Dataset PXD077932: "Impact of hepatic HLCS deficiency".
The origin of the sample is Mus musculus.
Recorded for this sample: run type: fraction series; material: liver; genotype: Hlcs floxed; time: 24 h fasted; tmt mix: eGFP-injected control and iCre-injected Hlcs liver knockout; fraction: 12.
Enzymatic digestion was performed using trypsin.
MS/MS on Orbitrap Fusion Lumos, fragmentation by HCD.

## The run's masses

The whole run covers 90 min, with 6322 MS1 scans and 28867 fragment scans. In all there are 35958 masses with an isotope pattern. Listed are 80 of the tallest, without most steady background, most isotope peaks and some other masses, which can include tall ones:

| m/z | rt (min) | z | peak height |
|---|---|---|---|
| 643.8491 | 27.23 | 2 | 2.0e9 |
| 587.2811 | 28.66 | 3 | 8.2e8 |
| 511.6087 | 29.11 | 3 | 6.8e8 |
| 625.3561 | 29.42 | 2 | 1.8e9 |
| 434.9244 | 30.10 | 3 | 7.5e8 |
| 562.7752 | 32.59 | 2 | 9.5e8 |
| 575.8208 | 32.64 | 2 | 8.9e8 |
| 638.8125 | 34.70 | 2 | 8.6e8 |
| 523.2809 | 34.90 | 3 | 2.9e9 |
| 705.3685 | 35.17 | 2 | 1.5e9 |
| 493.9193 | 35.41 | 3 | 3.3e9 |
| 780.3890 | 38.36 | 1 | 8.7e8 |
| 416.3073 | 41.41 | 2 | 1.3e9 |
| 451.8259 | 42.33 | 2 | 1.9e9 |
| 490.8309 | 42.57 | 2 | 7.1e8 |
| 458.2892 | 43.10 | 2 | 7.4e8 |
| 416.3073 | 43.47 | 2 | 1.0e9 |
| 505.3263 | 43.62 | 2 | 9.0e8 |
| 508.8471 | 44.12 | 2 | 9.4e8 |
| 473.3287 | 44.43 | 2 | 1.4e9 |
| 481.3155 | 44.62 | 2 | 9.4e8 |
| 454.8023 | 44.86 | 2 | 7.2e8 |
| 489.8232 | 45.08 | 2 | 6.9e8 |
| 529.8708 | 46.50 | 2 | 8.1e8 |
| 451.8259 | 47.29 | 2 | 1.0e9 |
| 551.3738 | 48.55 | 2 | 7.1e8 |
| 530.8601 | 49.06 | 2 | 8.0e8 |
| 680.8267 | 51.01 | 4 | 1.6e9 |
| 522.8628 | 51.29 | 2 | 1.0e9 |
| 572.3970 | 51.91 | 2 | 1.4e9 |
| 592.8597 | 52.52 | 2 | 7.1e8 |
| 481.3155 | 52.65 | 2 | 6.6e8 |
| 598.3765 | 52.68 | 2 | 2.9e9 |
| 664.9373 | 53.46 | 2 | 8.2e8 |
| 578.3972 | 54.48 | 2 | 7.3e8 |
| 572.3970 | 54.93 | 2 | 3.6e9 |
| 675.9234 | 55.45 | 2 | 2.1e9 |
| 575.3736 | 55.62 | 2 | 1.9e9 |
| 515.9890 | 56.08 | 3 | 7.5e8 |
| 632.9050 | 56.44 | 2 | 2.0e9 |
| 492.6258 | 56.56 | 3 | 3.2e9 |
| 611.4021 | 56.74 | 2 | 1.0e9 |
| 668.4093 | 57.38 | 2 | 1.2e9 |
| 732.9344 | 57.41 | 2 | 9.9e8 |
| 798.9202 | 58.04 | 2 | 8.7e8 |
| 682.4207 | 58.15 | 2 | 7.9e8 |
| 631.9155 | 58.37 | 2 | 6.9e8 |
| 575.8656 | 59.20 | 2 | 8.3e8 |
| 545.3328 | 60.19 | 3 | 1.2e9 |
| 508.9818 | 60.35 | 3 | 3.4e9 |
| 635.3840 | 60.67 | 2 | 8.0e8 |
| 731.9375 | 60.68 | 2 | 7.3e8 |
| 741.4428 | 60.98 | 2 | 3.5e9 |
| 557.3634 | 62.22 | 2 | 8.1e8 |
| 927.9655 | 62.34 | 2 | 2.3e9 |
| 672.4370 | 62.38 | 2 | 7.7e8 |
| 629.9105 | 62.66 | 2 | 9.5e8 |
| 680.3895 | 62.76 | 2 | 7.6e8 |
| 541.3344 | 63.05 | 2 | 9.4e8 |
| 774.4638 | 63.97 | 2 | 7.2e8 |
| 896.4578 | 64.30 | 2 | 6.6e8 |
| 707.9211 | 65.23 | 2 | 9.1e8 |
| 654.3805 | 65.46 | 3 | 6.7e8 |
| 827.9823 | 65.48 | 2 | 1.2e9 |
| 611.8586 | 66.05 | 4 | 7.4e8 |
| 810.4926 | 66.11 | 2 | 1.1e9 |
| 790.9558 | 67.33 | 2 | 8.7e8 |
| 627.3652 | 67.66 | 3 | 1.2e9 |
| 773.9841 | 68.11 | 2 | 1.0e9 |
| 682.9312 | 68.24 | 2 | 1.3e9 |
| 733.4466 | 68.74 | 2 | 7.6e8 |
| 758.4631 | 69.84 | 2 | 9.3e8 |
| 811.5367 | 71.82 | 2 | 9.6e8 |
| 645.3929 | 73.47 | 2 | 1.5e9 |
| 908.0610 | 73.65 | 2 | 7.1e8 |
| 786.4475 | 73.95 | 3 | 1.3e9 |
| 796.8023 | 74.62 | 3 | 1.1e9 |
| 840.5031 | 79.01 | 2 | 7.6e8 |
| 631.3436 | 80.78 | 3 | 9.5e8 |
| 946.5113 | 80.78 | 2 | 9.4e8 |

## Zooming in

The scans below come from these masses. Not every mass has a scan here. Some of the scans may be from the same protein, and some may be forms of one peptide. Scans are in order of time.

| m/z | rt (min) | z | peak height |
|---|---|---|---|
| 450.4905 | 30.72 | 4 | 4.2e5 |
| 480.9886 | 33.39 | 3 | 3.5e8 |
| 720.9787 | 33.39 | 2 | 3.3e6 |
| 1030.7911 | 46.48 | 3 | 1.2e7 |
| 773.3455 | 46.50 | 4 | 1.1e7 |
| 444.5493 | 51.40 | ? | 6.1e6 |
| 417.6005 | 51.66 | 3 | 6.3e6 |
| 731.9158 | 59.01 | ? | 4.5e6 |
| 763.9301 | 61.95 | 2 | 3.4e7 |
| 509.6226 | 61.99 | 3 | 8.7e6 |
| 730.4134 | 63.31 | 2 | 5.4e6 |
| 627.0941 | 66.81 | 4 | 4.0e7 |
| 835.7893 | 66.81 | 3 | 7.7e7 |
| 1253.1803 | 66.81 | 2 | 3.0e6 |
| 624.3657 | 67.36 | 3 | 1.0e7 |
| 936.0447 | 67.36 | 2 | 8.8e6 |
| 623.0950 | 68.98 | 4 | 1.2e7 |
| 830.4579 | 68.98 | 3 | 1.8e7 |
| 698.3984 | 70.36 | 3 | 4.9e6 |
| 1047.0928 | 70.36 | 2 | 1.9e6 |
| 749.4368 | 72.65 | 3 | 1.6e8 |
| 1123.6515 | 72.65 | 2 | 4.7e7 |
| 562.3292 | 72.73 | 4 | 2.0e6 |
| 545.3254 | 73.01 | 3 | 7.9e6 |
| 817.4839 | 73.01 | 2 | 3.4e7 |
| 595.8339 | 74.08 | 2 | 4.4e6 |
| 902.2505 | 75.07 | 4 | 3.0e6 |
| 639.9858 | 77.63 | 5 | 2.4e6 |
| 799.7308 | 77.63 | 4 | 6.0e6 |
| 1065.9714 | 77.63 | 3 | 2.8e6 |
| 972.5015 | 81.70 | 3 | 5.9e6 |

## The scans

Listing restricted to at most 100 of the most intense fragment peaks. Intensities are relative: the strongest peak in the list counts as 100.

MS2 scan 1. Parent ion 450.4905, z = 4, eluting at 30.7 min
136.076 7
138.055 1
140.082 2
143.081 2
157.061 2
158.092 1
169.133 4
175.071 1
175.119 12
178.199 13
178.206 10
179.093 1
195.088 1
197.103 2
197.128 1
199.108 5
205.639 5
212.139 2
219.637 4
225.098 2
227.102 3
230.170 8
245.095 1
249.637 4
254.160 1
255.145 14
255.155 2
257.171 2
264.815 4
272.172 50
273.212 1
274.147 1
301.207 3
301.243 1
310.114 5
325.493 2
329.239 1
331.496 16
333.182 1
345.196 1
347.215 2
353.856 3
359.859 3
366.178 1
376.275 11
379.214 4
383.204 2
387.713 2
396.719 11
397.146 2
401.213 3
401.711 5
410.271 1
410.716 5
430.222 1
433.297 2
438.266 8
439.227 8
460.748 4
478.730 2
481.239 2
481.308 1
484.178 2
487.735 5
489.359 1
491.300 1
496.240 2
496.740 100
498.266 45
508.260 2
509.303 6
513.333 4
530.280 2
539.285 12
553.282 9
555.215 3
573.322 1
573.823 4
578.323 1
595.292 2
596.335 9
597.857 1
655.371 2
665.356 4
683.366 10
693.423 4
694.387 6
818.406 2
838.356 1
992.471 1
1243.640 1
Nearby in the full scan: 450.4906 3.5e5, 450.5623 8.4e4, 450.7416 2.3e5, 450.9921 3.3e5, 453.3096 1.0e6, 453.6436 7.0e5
Leading candidate: [TMT6plex]-AHASSHGDIPVPEPR
Reliability: firm, 99%
Other candidates: none
Source protein: GDP-fucose protein O-fucosyltransferase 4 (Fut11, Q8BHC9)
Annotation:
157.061	internal-SS-H2O
158.092	y_1-NH3
169.133	internal-PV-CO
175.071	internal-SS
175.119	y_1
195.088	internal-HG
197.103	internal-SH-CO
197.128	internal-PV
199.108	internal-PE-CO
219.637	b_2^2
225.098	internal-SH
227.102	internal-PE
230.170	intact tag
249.637	y_4^2
254.160	y_2-H2O
255.145	y_2-NH3
255.155	b_3^2
272.172	y_2
273.212	a_1
274.147	b_6^3
301.207	b_1
310.114	internal-HGD
331.496	b_8^3
333.182	b_5-H2O^2
383.204	y_3-H2O
397.146	internal-SHGD
401.213	y_3
401.711	b_6-H2O^2
410.271	a_2
410.716	b_6^2
430.222	b_7-H2O^2
438.266	b_2
439.227	b_7^2
481.239	y_4-NH3
481.308	a_3
487.735	b_8-H2O^2
496.740	b_8^2
498.266	y_4
509.303	b_3
553.282	b_9^2
578.323	b_4-H2O
596.335	b_4
655.371	a_5
665.356	b_5-H2O
683.366	b_5
694.387	y_6
992.471	b_8

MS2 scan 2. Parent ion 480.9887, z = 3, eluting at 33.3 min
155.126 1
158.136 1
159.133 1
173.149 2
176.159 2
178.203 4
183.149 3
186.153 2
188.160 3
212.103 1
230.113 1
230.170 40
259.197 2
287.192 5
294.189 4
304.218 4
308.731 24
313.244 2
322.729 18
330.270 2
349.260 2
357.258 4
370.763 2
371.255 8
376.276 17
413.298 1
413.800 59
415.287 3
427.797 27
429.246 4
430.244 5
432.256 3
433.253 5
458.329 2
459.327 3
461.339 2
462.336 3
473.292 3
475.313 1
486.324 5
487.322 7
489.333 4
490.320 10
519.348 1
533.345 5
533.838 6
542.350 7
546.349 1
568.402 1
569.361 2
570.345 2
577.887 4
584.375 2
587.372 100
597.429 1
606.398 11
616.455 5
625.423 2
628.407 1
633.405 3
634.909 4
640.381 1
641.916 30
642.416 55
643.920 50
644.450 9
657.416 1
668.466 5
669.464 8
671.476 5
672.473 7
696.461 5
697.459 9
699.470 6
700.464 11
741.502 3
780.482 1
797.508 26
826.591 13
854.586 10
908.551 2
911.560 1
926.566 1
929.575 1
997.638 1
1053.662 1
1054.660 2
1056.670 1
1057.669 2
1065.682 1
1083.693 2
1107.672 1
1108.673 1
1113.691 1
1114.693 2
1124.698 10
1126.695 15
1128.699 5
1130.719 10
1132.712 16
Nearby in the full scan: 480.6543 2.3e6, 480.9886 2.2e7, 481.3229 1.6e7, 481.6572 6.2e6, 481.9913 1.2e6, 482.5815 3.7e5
Leading candidate: [TMT6plex]-GK[TMT6plex]PIPNK[TMT6plex]
Reliability: firm, 99%
Other candidates: none
Source protein: Pregnancy zone protein (Pzp, Q61838)
Annotation:
230.170	intact tag
259.197	a_1
287.192	b_1
294.189	y_3^2
322.729	b_2^2
371.255	b_3^2
376.276	y_1
427.797	b_4^2
473.292	y_2-NH3
475.313	parent-NH3^3
490.320	y_2
533.345	b_6^2
568.402	internal-K[TMT6plex]PI
569.361	y_3-H2O
570.345	y_3-NH3
577.887	y_6^2
587.372	y_3
616.455	a_2
644.450	b_2
741.502	b_3
780.482	y_5-NH3
797.508	y_5
826.591	a_4
854.586	b_4
1065.682	b_6

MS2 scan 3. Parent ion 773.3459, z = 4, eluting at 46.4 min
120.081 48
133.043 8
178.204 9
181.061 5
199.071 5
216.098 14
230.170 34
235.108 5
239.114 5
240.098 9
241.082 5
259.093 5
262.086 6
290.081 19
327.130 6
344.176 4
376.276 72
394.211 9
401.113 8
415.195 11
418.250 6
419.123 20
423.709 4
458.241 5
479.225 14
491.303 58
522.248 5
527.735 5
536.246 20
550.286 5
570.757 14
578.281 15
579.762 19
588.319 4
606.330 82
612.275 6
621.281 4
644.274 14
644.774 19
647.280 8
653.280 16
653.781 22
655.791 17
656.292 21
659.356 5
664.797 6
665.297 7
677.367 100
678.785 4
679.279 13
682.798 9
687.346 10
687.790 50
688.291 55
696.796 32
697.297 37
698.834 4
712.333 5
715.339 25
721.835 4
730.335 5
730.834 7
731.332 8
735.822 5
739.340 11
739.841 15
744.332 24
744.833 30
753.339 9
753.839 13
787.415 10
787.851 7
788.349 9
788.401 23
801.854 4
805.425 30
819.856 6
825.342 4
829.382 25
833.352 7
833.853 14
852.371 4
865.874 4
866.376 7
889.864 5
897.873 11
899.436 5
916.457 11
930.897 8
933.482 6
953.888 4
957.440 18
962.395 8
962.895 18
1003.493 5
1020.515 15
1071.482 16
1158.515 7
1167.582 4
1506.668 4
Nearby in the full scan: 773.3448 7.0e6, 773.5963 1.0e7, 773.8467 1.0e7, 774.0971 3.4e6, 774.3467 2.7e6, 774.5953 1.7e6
Leading candidate: [TMT6plex]-STC[Carbamidomethyl]HNQNSM[Oxidation]SIC[Carbamidomethyl]EEFSQQADDK[TMT6plex]
Reliability: firm, 99%
Other candidates: none
Source protein: Pregnancy zone protein (Pzp, Q61838)
Annotation:
120.081	Imm-F
133.043	Imm-C(cam)
216.098	internal-SQ
230.170	intact tag
235.108	internal-FS
241.082	internal-EE-H2O
259.093	internal-EE
262.086	internal-TC[Carbamidomethyl]
290.081	internal-C[Carbamidomethyl]E
376.276	y_1
394.211	y_5-H2O^2
401.113	internal-C[Carbamidomethyl]EE-H2O
415.195	b_5^2
418.250	b_2
419.123	internal-C[Carbamidomethyl]EE
458.241	y_6-H2O^2
479.225	b_6^2
491.303	y_2
527.735	b_7-NH3^2
536.246	b_7^2
550.286	a_3
570.757	b_8-H2O^2
578.281	b_3
579.762	b_8^2
588.319	y_3-H2O
606.330	y_3
644.274	b_9-H2O^2
644.774	b_9-H2O^2 isotope
653.280	b_9^2
653.781	b_9^2 isotope
659.356	y_4-H2O
677.367	y_4
687.346	a_4
687.790	b_10-H2O^2
688.291	b_10-H2O^2 isotope
696.796	b_10^2
697.297	b_10^2 isotope
715.339	b_4
744.332	b_11-H2O^2
744.833	b_11-H2O^2 isotope
753.339	b_11^2
753.839	b_11^2 isotope
787.415	y_5-H2O
788.401	y_5-NH3
805.425	y_5
829.382	b_5
833.352	b_12^2
833.853	b_12^2 isotope
897.873	b_13^2
916.457	y_6-NH3
933.482	y_6
953.888	b_14-NH3^2
957.440	b_6
962.395	b_14^2
962.895	b_14^2 isotope
1003.493	y_7-NH3
1020.515	y_7
1071.482	b_7
1158.515	b_8
1167.582	y_8

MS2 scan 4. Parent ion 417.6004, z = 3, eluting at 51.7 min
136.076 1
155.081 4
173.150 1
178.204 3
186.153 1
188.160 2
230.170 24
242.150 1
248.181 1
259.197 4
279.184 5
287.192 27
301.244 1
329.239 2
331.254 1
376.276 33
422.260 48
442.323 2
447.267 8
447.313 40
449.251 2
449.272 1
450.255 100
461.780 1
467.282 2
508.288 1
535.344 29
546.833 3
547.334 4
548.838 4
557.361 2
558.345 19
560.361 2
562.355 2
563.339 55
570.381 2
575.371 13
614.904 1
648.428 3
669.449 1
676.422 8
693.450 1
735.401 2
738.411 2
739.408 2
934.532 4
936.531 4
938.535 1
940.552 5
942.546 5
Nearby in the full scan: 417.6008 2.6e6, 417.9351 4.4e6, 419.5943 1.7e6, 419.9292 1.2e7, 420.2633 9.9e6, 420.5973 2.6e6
Leading candidate: [TMT6plex]-GYILQAK[TMT6plex]
Reliability: firm, 99%
Other candidates: none
Source protein: Glutamate--cysteine ligase regulatory subunit (Gclm, O09172)
Annotation:
136.076	Imm-Y
230.170	intact tag
242.150	internal-LQ
259.197	a_1
287.192	b_1
376.276	y_1
422.260	a_2
447.313	y_2
450.255	b_2
535.344	a_3
557.361	y_3-H2O
558.345	y_3-NH3
563.339	b_3
575.371	y_3
648.428	a_4
676.422	b_4

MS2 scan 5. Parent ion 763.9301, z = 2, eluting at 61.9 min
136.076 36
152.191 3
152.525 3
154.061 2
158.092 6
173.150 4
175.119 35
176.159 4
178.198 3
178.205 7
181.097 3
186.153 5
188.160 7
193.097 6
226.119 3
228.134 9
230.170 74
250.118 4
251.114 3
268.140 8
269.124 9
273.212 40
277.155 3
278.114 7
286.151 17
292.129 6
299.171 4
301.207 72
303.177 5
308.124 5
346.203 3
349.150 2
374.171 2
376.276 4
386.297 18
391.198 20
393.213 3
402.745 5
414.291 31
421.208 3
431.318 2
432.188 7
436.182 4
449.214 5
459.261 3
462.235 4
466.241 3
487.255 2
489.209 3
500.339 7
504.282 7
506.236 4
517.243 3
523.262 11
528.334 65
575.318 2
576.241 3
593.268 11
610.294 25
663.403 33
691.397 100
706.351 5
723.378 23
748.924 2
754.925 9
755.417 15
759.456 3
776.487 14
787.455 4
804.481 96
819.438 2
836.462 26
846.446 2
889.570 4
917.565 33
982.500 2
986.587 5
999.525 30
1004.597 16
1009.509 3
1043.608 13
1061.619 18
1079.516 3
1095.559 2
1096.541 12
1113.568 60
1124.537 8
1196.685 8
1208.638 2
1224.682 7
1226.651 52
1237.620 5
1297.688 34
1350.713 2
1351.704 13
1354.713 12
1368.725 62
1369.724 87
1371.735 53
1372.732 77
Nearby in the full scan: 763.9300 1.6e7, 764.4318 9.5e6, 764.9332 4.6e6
Leading candidate: [TMT6plex]-AINYLISGYQR
Reliability: firm, 99%
Other candidates: none
Source protein: Pregnancy zone protein (Pzp, Q61838)
Annotation:
136.076	Imm-Y
158.092	y_1-NH3
175.119	y_1
228.134	internal-IN
230.170	intact tag
250.118	internal-NY-CO
273.212	a_1
277.155	internal-YL
278.114	internal-NY
286.151	y_2-NH3
292.129	internal-YQ
301.207	b_1
303.177	y_2
308.124	internal-SGY
349.150	internal-GYQ
386.297	a_2
391.198	internal-INY
414.291	b_2
421.208	internal-ISGY
436.182	internal-SGYQ
449.214	y_3-NH3
466.241	y_3
500.339	a_3
504.282	internal-INYL
506.236	y_4-NH3
523.262	y_4
528.334	b_3
593.268	y_5-NH3
610.294	y_5
663.403	a_4
691.397	b_4
706.351	y_6-NH3
723.378	y_6
754.925	parent-H2O^2
755.417	parent-NH3^2
776.487	a_5
787.455	b_5-NH3
804.481	b_5
819.438	y_7-NH3
836.462	y_7
889.570	a_6
917.565	b_6
982.500	y_8-NH3
986.587	b_7-H2O
999.525	y_8
1004.597	b_7
1043.608	b_8-H2O
1061.619	b_8
1095.559	y_9-H2O
1096.541	y_9-NH3
1113.568	y_9
1196.685	a_9
1208.638	y_10-H2O
1224.682	b_9
1226.651	y_10

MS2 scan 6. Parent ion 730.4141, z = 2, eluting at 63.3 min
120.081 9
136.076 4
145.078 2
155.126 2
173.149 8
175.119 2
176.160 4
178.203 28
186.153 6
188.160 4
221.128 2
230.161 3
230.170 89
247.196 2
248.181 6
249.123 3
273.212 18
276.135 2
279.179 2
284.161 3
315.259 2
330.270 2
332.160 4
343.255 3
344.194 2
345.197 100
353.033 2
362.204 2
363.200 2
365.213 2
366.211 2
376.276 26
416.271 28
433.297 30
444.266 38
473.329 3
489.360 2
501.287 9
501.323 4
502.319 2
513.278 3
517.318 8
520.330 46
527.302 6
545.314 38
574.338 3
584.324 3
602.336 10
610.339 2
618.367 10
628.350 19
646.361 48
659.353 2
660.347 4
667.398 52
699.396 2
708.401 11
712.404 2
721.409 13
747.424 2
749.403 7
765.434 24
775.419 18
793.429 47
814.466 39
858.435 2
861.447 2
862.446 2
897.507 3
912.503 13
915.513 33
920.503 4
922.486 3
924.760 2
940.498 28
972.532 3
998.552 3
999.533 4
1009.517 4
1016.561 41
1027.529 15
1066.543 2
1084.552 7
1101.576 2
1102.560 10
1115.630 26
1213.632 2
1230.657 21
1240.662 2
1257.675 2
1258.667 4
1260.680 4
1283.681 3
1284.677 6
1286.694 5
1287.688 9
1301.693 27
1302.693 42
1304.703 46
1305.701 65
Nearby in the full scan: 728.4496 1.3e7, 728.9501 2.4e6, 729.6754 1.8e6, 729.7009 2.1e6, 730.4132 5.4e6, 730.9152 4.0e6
Leading candidate: [TMT6plex]-DVTTFFSGK[TMT6plex]
Reliability: firm, 99%
Other candidates: none
Source protein: ADP-ribosylation factor GTPase-activating protein 1 (Arfgap1, Q9EPJ9)
Annotation:
120.081	Imm-F
221.128	internal-TF-CO
230.170	intact tag
249.123	internal-TF
345.197	b_1
376.276	y_1
416.271	a_2
433.297	y_2
444.266	b_2
502.319	y_3-H2O
517.318	a_3
520.330	y_3
527.302	b_3-H2O
545.314	b_3
618.367	a_4
628.350	b_4-H2O
646.361	b_4
667.398	y_4
721.409	parent-H2O^2
765.434	a_5
775.419	b_5-H2O
793.429	b_5
814.466	y_5
897.507	y_6-H2O
912.503	a_6
915.513	y_6
922.486	b_6-H2O
940.498	b_6
998.552	y_7-H2O
999.533	y_7-NH3
1009.517	b_7-H2O
1016.561	y_7
1027.529	b_7
1066.543	b_8-H2O
1084.552	b_8
1115.630	y_8

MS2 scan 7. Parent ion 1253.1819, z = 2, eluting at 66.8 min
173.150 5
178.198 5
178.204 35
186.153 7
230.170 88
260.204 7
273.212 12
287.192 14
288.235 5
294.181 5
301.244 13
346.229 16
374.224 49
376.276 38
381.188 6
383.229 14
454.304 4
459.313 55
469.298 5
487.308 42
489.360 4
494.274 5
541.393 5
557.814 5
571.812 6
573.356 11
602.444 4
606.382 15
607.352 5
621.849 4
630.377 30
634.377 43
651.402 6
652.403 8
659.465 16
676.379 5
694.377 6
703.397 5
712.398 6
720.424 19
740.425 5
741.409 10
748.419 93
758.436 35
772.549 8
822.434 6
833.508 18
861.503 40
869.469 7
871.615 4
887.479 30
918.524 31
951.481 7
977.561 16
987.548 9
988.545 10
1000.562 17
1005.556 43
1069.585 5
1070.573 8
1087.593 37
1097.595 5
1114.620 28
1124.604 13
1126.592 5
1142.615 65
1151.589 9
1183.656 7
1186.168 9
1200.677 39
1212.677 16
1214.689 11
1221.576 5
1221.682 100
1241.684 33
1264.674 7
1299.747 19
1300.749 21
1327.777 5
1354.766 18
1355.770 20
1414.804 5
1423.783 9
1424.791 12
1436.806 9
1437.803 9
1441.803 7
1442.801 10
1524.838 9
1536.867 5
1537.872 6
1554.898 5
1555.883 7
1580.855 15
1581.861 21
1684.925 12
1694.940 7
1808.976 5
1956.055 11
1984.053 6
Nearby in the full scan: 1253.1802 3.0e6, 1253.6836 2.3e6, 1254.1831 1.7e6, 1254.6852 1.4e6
Leading candidate: [TMT6plex]-GSIFNLGSHVLSLEQGNM[Oxidation]K[TMT6plex]
Reliability: firm, 99%
Other candidates: none
Source protein: Pregnancy zone protein (Pzp, Q61838)
Annotation:
230.170	intact tag
287.192	b_1
346.229	a_2
374.224	b_2
376.276	y_1
381.188	internal-GSHV
459.313	a_3
469.298	b_3-H2O
487.308	b_3
571.812	b_9^2
573.356	y_3-CH4SO
606.382	a_4
630.377	y_4-CH4SO
634.377	b_4
694.377	y_4
712.398	b_12-H2O^2
720.424	a_5
748.419	b_5
758.436	y_5-CH4SO
822.434	y_5
833.508	a_6
861.503	b_6
887.479	y_6-CH4SO
918.524	b_7
951.481	y_6
977.561	a_8
987.548	b_8-H2O
988.545	b_8-H2O isotope
1000.562	y_7-CH4SO
1005.556	b_8
1087.593	y_8-CH4SO
1114.620	a_9
1124.604	b_9-H2O
1142.615	b_9
1151.589	y_8
1200.677	y_9-CH4SO
1241.684	b_10
1264.674	y_9
1299.747	y_10-CH4SO
1300.749	y_10-CH4SO isotope
1354.766	b_11
1355.770	b_11 isotope
1423.783	b_12-H2O
1424.791	b_12-H2O isotope
1436.806	y_11-CH4SO
1437.803	y_11-CH4SO isotope
1441.803	b_12
1442.801	b_12 isotope
1536.867	b_13-H2O
1537.872	b_13-H2O isotope
1554.898	b_13
1580.855	y_13-CH4SO
1581.861	y_13-CH4SO isotope

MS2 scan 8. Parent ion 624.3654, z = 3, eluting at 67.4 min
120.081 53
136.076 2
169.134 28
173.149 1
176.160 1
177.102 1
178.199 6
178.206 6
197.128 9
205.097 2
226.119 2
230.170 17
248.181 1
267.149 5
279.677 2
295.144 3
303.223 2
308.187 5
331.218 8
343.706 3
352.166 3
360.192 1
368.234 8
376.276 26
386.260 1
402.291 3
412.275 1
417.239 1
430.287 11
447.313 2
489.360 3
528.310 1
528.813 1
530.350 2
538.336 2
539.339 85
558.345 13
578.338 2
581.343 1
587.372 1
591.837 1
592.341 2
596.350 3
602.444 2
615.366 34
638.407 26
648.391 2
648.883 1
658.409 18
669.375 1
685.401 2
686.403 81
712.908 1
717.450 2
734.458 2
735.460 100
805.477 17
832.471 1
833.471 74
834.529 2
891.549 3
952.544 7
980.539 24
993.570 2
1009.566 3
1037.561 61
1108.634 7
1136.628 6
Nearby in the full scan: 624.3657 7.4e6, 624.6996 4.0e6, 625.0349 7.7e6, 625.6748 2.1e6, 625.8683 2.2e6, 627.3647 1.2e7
Leading candidate: [TMT6plex]-TVQGAFFGVPVYK[TMT6plex]
Reliability: firm, 99%
Other candidates: none
Source protein: Pregnancy zone protein (Pzp, Q61838)
Annotation:
120.081	Imm-F
136.076	Imm-Y
169.134	internal-VP-CO
177.102	internal-FG-CO
197.128	internal-VP
205.097	internal-FG
230.170	intact tag
267.149	internal-FF-CO
295.144	internal-FF
303.223	a_1
331.218	b_1
352.166	internal-FFG
360.192	internal-PVY
368.234	y_4^2
376.276	y_1
402.291	a_2
412.275	b_2-H2O
430.287	b_2
530.350	a_3
539.339	y_2
558.345	b_3
587.372	a_4
615.366	b_4
638.407	y_3
658.409	a_5
669.375	b_5-NH3
686.403	b_5
717.450	y_4-H2O
735.460	y_4
805.477	a_6
833.471	b_6
834.529	y_5
891.549	y_6
952.544	a_7
980.539	b_7
1009.566	a_8
1037.561	b_8
1108.634	a_9
1136.628	b_9

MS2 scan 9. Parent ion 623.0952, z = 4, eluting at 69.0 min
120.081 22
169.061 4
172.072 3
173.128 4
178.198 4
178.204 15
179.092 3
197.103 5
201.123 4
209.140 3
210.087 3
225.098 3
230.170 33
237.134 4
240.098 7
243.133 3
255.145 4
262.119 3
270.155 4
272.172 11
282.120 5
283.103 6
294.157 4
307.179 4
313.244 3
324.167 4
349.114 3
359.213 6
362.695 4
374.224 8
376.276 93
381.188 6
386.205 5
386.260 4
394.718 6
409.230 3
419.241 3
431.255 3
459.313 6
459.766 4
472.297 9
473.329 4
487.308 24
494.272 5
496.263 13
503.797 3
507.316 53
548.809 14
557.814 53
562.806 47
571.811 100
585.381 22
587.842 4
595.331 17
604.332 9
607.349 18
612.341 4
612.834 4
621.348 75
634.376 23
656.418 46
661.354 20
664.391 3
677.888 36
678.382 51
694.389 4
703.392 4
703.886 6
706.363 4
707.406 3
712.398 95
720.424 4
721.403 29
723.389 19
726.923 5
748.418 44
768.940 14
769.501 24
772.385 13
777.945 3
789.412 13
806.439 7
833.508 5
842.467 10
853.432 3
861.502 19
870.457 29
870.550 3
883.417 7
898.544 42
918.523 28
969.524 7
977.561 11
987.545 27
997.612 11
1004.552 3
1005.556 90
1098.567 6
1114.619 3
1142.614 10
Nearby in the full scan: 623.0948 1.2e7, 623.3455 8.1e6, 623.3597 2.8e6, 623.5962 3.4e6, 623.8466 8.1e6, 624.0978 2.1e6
Against scan 7, the neutral mass is about 16.00 Da lighter. The peaks in common include scan 7's b_4, b_5, b_6, b_7, b_8, b_9, b_9^2 and y_1. Moved by the same mass: that scan's y_4 to 678.382, y_5 to 806.439.
Leading candidate: [TMT6plex]-GSIFNLGSHVLSLEQGNMK[TMT6plex]
Reliability: firm, 99%
Other candidates: none
Source protein: Pregnancy zone protein (Pzp, Q61838)
Annotation:
120.081	Imm-F
172.072	internal-GN
173.128	internal-SI-CO
197.103	internal-SH-CO
201.123	internal-SI
209.140	internal-HV-CO
225.098	internal-SH
230.170	intact tag
237.134	internal-HV
243.133	internal-LE
262.119	internal-FN
282.120	internal-GSH
324.167	internal-SHV
374.224	b_2
376.276	y_1
381.188	internal-GSHV
459.313	a_3
487.308	b_3
507.316	y_2
562.806	b_9-H2O^2
571.811	b_9^2
604.332	y_3-NH3
612.341	b_10-H2O^2
612.834	b_10-NH3^2
634.376	b_4
661.354	y_4-NH3
677.888	b_11^2
678.382	y_4
712.398	b_12-H2O^2
720.424	a_5
721.403	b_12^2
748.418	b_5
768.940	b_13-H2O^2
777.945	b_13^2
789.412	y_5-NH3
806.439	y_5
833.508	a_6
842.467	b_14^2
861.502	b_6
918.523	b_7
977.561	a_8
987.545	b_8-H2O
1005.556	b_8
1114.619	a_9
1142.614	b_9
Probable second peptide in the scan: [TMT6plex]-ELLALEVFQVSHPR, charge 3, m/z 623.03; its peaks: y_2 272.172, y_3 409.230, b_2 472.297, y_4 496.263, b_3 585.381, y_5 595.331, b_4 656.418, y_6 723.389, b_5 769.501, y_7 870.457, b_6 898.544, y_8 969.524, b_7 997.612, y_9 1098.567

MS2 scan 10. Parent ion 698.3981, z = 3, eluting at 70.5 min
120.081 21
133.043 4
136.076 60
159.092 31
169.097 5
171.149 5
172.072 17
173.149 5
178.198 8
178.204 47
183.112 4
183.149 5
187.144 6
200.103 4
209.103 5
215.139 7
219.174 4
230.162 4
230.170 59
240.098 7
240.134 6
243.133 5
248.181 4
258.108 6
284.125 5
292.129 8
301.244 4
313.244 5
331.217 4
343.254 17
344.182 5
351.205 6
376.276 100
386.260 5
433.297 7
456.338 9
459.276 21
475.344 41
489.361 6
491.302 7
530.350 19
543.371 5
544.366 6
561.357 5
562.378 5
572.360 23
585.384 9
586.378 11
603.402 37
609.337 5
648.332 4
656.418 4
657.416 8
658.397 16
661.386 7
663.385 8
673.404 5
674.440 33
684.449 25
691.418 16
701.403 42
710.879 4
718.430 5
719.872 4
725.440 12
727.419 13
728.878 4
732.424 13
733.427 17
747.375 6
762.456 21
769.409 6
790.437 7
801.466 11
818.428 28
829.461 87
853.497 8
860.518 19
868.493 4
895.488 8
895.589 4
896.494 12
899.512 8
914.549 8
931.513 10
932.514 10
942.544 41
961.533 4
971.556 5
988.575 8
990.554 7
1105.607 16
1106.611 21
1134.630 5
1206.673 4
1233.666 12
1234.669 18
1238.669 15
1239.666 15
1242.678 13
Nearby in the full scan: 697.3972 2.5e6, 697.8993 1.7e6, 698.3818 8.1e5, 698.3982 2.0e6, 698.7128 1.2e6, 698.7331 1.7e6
Leading candidate: [TMT6plex]-TQLEQLYQWAQVK[TMT6plex]
Reliability: firm, 99%
Other candidates: none
Source protein: Glutamate--cysteine ligase regulatory subunit (Gclm, O09172)
Annotation:
136.076	Imm-Y
159.092	Imm-W
200.103	internal-AQ
215.139	internal-LE-CO
230.170	intact tag
240.098	internal-EQ-H2O
243.133	internal-LE
258.108	internal-EQ
292.129	internal-YQ
331.217	b_1
376.276	y_1
459.276	b_2
475.344	y_2
544.366	a_3
572.360	b_3
586.378	y_3-NH3
603.402	y_3
657.416	y_4-NH3
673.404	a_4
674.440	y_4
701.403	b_4
801.466	a_5
829.461	b_5
860.518	y_5
914.549	a_6
942.544	b_6
971.556	y_6-NH3
988.575	y_6
1105.607	b_7
1106.611	b_7 isotope
1233.666	b_8
1234.669	b_8 isotope

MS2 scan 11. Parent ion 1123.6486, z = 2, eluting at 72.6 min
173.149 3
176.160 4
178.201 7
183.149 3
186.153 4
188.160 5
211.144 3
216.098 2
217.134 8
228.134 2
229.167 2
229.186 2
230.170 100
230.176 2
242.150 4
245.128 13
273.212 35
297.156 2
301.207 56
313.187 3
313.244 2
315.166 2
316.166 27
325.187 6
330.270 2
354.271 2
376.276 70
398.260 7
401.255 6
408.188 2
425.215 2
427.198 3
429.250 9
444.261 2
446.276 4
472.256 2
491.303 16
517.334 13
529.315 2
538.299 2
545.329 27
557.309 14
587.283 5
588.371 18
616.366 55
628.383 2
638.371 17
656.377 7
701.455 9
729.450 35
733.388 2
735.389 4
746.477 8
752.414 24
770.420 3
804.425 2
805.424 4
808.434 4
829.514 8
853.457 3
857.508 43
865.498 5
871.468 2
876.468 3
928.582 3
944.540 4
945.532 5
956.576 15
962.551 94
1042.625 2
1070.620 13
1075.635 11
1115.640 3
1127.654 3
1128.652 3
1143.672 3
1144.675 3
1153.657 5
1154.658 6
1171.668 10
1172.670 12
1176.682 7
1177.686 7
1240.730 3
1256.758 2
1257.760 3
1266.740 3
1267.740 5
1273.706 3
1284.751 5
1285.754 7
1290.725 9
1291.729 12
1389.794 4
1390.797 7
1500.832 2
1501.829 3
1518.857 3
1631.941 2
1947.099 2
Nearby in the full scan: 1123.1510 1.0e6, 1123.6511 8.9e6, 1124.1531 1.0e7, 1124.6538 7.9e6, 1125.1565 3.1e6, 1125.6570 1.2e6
Leading candidate: [TMT6plex]-APFALQVNTLPLNFDK[TMT6plex]
Reliability: firm, 99%
Other candidates: none
Source protein: Pregnancy zone protein (Pzp, Q61838)
Annotation:
183.149	internal-LP-CO
211.144	internal-LP
216.098	internal-NT
217.134	internal-PF-CO
228.134	internal-QV
230.170	intact tag
242.150	internal-LQ
245.128	internal-PF
273.212	a_1
297.156	internal-VNT-H2O
301.207	b_1
313.187	internal-ALQ
315.166	internal-VNT
316.166	internal-PFA
325.187	internal-PLN
376.276	y_1
398.260	b_2
429.250	internal-PFAL
472.256	internal-PLNF
491.303	y_2
517.334	a_3
545.329	b_3
557.309	internal-PFALQ
587.283	internal-PLNFD
588.371	a_4
616.366	b_4
638.371	y_3
656.377	internal-PFALQV
701.455	a_5
729.450	b_5
735.389	y_4-NH3
752.414	y_4
829.514	a_6
857.508	b_6
865.498	y_5
928.582	a_7
944.540	y_6-H2O
945.532	y_6-NH3
956.576	b_7
962.551	y_6
1042.625	a_8
1070.620	b_8
1075.635	y_7
1143.672	a_9
1144.675	a_9 isotope
1153.657	b_9-H2O
1154.658	b_9-H2O isotope
1171.668	b_9
1172.670	b_9 isotope
1176.682	y_8
1177.686	y_8 isotope
1256.758	a_10
1266.740	b_10-H2O
1267.740	b_10-H2O isotope
1273.706	y_9-NH3
1284.751	b_10
1285.754	b_10 isotope
1290.725	y_9
1291.729	y_9 isotope
1389.794	y_10
1390.797	y_10 isotope
1500.832	y_11-NH3
1501.829	y_11-NH3 isotope

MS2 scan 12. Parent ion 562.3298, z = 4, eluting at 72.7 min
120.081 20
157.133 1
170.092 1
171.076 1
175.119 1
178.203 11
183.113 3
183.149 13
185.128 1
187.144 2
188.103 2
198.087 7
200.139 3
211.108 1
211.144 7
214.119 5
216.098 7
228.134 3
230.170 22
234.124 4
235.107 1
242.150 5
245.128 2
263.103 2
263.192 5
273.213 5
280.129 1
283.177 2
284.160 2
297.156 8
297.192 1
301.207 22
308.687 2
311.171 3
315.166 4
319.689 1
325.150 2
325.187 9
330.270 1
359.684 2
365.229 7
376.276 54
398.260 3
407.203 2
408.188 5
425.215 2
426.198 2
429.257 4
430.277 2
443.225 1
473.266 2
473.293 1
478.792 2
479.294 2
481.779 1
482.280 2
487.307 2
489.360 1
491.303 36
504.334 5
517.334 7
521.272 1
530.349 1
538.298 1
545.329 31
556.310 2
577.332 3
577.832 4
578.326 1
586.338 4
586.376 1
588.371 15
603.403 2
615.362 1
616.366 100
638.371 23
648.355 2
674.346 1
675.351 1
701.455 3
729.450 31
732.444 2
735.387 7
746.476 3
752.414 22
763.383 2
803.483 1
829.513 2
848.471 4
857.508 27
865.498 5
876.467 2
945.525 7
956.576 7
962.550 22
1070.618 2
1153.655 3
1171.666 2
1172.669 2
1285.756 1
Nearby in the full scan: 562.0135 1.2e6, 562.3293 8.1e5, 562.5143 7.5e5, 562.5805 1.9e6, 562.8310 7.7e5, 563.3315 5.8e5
The same neutral mass as scan 11, in a different charge state and at about the same time. The peaks in common include scan 11's b_8, b_9, y_1, y_2, y_3, y_4, y_5 and y_6.
Leading candidate: [TMT6plex]-APFALQVNTLPLNFDK[TMT6plex]
Reliability: firm, 99%
Other candidates: none
Source protein: Pregnancy zone protein (Pzp, Q61838)
Annotation:
120.081	Imm-F
157.133	internal-AL-CO
183.149	internal-LP-CO
185.128	internal-AL
188.103	internal-NT-CO
198.087	internal-NT-H2O
200.139	internal-QV-CO
211.144	internal-LP
214.119	internal-VN
216.098	internal-NT
228.134	internal-QV
230.170	intact tag
235.107	internal-FD-CO
242.150	internal-LQ
245.128	internal-PF
263.103	internal-FD
273.213	a_1
297.156	internal-VNT-H2O
301.207	b_1
315.166	internal-VNT
319.689	y_3^2
325.187	internal-PLN
376.276	y_1
398.260	b_2
443.225	internal-QVNT
473.266	y_6-NH3^2
473.293	y_2-H2O
481.779	y_6^2
491.303	y_2
517.334	a_3
545.329	b_3
588.371	a_4
616.366	b_4
638.371	y_3
701.455	a_5
729.450	b_5
735.387	y_4-NH3
752.414	y_4
829.513	a_6
848.471	y_5-NH3
857.508	b_6
865.498	y_5
945.525	y_6-NH3
956.576	b_7
962.550	y_6
1070.618	b_8
1153.655	b_9-H2O
1171.666	b_9
1172.669	b_9 isotope

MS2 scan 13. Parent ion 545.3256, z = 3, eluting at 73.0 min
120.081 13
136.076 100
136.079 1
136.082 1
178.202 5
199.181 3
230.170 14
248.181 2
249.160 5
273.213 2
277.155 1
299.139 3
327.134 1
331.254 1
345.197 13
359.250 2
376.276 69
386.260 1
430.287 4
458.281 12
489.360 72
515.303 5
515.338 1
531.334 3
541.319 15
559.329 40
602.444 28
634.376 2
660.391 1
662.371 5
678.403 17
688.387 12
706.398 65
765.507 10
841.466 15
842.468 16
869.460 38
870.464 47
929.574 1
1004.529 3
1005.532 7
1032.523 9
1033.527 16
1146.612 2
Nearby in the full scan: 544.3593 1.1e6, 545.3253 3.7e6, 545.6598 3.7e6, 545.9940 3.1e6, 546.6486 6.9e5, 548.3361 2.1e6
Leading candidate: [TMT6plex]-DLTFYYLIK[TMT6plex]
Reliability: firm, 99%
Other candidates: none
Source protein: Pregnancy zone protein (Pzp, Q61838)
Annotation:
120.081	Imm-F
136.076	Imm-Y
230.170	intact tag
249.160	internal-YL-CO
277.155	internal-YL
299.139	internal-YY-CO
327.134	internal-YY
345.197	b_1
359.250	y_1-NH3
376.276	y_1
430.287	a_2
458.281	b_2
489.360	y_2
531.334	a_3
541.319	b_3-H2O
559.329	b_3
602.444	y_3
678.403	a_4
688.387	b_4-H2O
706.398	b_4
765.507	y_4
841.466	a_5
869.460	b_5
1004.529	a_6
1032.523	b_6

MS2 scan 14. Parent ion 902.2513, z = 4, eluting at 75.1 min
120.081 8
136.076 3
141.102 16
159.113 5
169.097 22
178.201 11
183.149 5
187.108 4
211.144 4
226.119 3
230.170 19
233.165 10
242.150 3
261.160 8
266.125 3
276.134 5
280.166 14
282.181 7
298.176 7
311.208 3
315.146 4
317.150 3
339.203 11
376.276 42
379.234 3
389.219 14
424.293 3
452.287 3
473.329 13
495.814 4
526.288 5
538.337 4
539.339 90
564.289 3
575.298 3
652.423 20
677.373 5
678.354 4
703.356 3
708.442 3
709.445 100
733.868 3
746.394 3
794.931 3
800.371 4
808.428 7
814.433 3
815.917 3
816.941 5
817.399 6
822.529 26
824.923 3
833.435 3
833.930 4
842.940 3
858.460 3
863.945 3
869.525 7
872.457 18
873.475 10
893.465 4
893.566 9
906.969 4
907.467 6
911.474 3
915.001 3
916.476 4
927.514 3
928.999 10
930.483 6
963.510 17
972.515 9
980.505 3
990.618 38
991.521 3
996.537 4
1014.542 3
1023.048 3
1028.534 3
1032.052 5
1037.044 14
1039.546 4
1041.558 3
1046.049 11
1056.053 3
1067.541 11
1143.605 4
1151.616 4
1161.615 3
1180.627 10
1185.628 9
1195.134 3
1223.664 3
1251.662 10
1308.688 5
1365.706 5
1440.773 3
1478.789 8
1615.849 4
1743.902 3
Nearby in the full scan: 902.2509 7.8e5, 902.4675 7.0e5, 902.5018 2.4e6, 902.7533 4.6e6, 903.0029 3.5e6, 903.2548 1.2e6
Leading candidate: IFQWQNIHLAGGLHQLSFPLSVEPALGIYK[TMT6plex]
Reliability: firm, 99%
Other candidates: none
Source protein: Pregnancy zone protein (Pzp, Q61838)
Annotation:
120.081	Imm-F
136.076	Imm-Y
141.102	internal-PA-CO
159.113	internal-SV-CO
169.097	internal-PA
183.149	internal-PL-CO
187.108	internal-SV
211.144	internal-PL
230.170	intact tag
233.165	a_2
242.150	internal-QL
261.160	b_2
266.125	internal-HQ
276.134	internal-FQ
280.166	internal-PLS-H2O
282.181	internal-PAL
298.176	internal-PLS
315.146	internal-QW
339.203	internal-PALG
376.276	y_1
389.219	b_3
452.287	internal-PALGI
495.814	y_7^2
526.288	internal-PLSVE
539.339	y_2
575.298	b_4
652.423	y_3
703.356	b_5
709.445	y_4
800.371	b_6-NH3
808.428	b_14^2
817.399	b_6
822.529	y_5
863.945	b_15-NH3^2
872.457	b_15^2
893.566	y_6
928.999	b_16^2
930.483	b_7
963.510	b_17-H2O^2
972.515	b_17^2
990.618	y_7
1037.044	b_18-H2O^2
1039.546	a_8
1046.049	b_18^2
1067.541	b_8
1180.627	b_9
1185.628	b_21-H2O^2
1223.664	a_10
1251.662	b_10
1308.688	b_11
1365.706	b_12
1440.773	b_26-NH3^2
1478.789	b_13
1615.849	b_14
1743.902	b_15

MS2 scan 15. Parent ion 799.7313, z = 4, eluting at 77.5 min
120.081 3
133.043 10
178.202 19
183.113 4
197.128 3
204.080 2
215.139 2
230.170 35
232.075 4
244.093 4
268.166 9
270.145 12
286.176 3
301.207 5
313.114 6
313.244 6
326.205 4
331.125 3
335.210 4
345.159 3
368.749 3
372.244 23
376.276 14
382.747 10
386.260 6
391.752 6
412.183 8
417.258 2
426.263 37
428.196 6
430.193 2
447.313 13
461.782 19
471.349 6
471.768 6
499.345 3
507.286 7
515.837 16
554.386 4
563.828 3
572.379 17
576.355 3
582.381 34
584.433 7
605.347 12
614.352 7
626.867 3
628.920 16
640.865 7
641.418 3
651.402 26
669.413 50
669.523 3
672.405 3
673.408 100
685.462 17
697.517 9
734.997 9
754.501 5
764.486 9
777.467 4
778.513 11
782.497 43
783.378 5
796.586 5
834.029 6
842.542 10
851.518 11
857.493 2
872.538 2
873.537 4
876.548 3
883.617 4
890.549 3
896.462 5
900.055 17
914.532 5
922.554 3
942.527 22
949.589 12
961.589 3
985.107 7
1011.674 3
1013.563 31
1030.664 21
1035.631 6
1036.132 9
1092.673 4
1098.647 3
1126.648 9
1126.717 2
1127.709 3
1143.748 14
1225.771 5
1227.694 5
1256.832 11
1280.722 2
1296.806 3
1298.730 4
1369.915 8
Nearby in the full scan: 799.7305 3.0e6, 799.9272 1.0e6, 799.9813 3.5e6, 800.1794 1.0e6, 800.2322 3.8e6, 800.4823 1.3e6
Leading candidate: [TMT6plex]-AAPLSLC[Carbamidomethyl]ALTAVDQSVLLLK[TMT6plex]PEAK[TMT6plex]
Reliability: firm, 99%
Other candidates: none
Source protein: Pregnancy zone protein (Pzp, Q61838)
Annotation:
133.043	Imm-C(cam)
197.128	internal-LT-H2O
204.080	internal-C[Carbamidomethyl]A-CO
215.139	internal-LT
230.170	intact tag
232.075	internal-C[Carbamidomethyl]A
244.093	internal-DQ
268.166	internal-ALT-H2O
286.176	internal-ALT
301.207	b_1
313.114	internal-DQS-H2O
331.125	internal-DQS
345.159	internal-LC[Carbamidomethyl]A
372.244	b_2
376.276	y_1
430.193	internal-VDQS
447.313	y_2
471.349	internal-LK[TMT6plex]
515.837	y_5^2
554.386	a_4
572.379	y_6^2
576.355	y_3
582.381	b_4
584.433	internal-LLK[TMT6plex]
628.920	y_7^2
641.418	a_5
651.402	b_5-H2O
669.413	b_5
673.408	y_4
685.462	y_8^2
697.517	internal-LLLK[TMT6plex]
734.997	y_9^2
754.501	a_6
764.486	b_6-H2O
778.513	y_10^2
782.497	b_6
834.029	y_11-NH3^2
842.542	y_11^2
900.055	y_12^2
914.532	a_7
942.527	b_7
949.589	y_13^2
985.107	y_14^2
1013.563	b_8
1030.664	y_5
1035.631	y_15^2
1036.132	y_15^2 isotope
1098.647	a_9
1126.648	b_9
1126.717	y_6-NH3
1143.748	y_6
1227.694	b_10
1256.832	y_7
1280.722	b_11-H2O
1298.730	b_11
1369.915	y_8

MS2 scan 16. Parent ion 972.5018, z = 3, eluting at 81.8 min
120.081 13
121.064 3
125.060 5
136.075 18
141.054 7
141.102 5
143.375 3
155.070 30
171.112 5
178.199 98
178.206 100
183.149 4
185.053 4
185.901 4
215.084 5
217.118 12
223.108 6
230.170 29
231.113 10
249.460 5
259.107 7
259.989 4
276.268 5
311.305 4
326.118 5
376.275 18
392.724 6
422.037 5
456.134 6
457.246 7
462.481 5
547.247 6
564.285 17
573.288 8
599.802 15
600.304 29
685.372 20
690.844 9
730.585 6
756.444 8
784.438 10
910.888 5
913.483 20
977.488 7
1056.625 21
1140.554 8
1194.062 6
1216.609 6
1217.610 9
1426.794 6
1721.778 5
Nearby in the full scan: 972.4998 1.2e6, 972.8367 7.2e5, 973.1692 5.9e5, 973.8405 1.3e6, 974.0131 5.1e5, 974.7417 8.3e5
Leading candidate: [TMT6plex]-APSAEVEMTAYVLLAYLTSESSRPT
Reliability: good, 90%
Other candidates: none
Source protein: Pregnancy zone protein (Pzp, Q61838)
Annotation:
136.075	Imm-Y
217.118	y_2
230.170	intact tag
685.372	b_5
756.444	a_6
784.438	b_6
913.483	b_7
977.488	y_9
1140.554	y_10
1216.609	b_10
1217.610	b_10 isotope

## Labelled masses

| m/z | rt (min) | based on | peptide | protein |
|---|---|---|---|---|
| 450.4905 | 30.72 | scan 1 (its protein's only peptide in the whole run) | [TMT6plex]-AHASSHGDIPVPEPR | Fut11 (rests on one peptide) |
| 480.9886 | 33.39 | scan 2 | [TMT6plex]-GK[TMT6plex]PIPNK[TMT6plex] | Pzp |
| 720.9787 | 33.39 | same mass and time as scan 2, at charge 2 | [TMT6plex]-GK[TMT6plex]PIPNK[TMT6plex] | Pzp |
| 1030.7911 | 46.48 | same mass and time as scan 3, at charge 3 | [TMT6plex]-STC[Carbamidomethyl]HNQNSM[Oxidation]SIC[Carbamidomethyl]EEFSQQADDK[TMT6plex] | Pzp |
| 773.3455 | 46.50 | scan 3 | [TMT6plex]-STC[Carbamidomethyl]HNQNSM[Oxidation]SIC[Carbamidomethyl]EEFSQQADDK[TMT6plex] | Pzp |
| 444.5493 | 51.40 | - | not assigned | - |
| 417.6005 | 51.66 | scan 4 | [TMT6plex]-GYILQAK[TMT6plex] | Gclm |
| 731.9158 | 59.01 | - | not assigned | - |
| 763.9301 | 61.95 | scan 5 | [TMT6plex]-AINYLISGYQR | Pzp |
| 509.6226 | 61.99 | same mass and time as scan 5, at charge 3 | [TMT6plex]-AINYLISGYQR | Pzp |
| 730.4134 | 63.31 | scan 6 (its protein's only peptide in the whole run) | [TMT6plex]-DVTTFFSGK[TMT6plex] | Arfgap1 (rests on one peptide) |
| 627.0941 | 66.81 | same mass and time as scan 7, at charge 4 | [TMT6plex]-GSIFNLGSHVLSLEQGNM[Oxidation]K[TMT6plex] | Pzp |
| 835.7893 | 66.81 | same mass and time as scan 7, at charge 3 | [TMT6plex]-GSIFNLGSHVLSLEQGNM[Oxidation]K[TMT6plex] | Pzp |
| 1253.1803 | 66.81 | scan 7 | [TMT6plex]-GSIFNLGSHVLSLEQGNM[Oxidation]K[TMT6plex] | Pzp |
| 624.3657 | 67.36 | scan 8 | [TMT6plex]-TVQGAFFGVPVYK[TMT6plex] | Pzp |
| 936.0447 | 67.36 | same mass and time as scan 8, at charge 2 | [TMT6plex]-TVQGAFFGVPVYK[TMT6plex] | Pzp |
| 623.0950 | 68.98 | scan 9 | [TMT6plex]-GSIFNLGSHVLSLEQGNMK[TMT6plex] | Pzp |
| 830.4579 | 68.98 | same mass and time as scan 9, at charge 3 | [TMT6plex]-GSIFNLGSHVLSLEQGNMK[TMT6plex] | Pzp |
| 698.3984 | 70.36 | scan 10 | [TMT6plex]-TQLEQLYQWAQVK[TMT6plex] | Gclm |
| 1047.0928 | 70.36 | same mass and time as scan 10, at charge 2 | [TMT6plex]-TQLEQLYQWAQVK[TMT6plex] | Gclm |
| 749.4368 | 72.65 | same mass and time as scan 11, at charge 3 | [TMT6plex]-APFALQVNTLPLNFDK[TMT6plex] | Pzp |
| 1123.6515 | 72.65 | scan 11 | [TMT6plex]-APFALQVNTLPLNFDK[TMT6plex] | Pzp |
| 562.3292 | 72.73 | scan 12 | [TMT6plex]-APFALQVNTLPLNFDK[TMT6plex] | Pzp |
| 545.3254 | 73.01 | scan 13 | [TMT6plex]-DLTFYYLIK[TMT6plex] | Pzp |
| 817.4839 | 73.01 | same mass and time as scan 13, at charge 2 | [TMT6plex]-DLTFYYLIK[TMT6plex] | Pzp |
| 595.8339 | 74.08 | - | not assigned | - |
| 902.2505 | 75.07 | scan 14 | IFQWQNIHLAGGLHQLSFPLSVEPALGIYK[TMT6plex] | Pzp |
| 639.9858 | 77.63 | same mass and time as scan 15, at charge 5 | [TMT6plex]-AAPLSLC[Carbamidomethyl]ALTAVDQSVLLLK[TMT6plex]PEAK[TMT6plex] | Pzp |
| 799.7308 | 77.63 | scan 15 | [TMT6plex]-AAPLSLC[Carbamidomethyl]ALTAVDQSVLLLK[TMT6plex]PEAK[TMT6plex] | Pzp |
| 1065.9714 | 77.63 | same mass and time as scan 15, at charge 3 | [TMT6plex]-AAPLSLC[Carbamidomethyl]ALTAVDQSVLLLK[TMT6plex]PEAK[TMT6plex] | Pzp |
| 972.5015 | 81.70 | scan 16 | [TMT6plex]-APSAEVEMTAYVLLAYLTSESSRPT | Pzp |

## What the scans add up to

- Scans 2, 3, 5, 7, 8, 9, 11, 12, 13, 14, 15 and 16: 10 peptides of Pregnancy zone protein (Pzp, Q61838). These scans cover residues 173-202, 275-296, 375-381, 491-499, 502-520, 588-611, 625-637, 1016-1026, 1214-1238 and 1358-1373 of its 1495 residues.
- Scans 4 and 10: 2 peptides of Glutamate--cysteine ligase regulatory subunit (Gclm, O09172). These scans cover residues 170-182 and 264-270 of its 274 residues.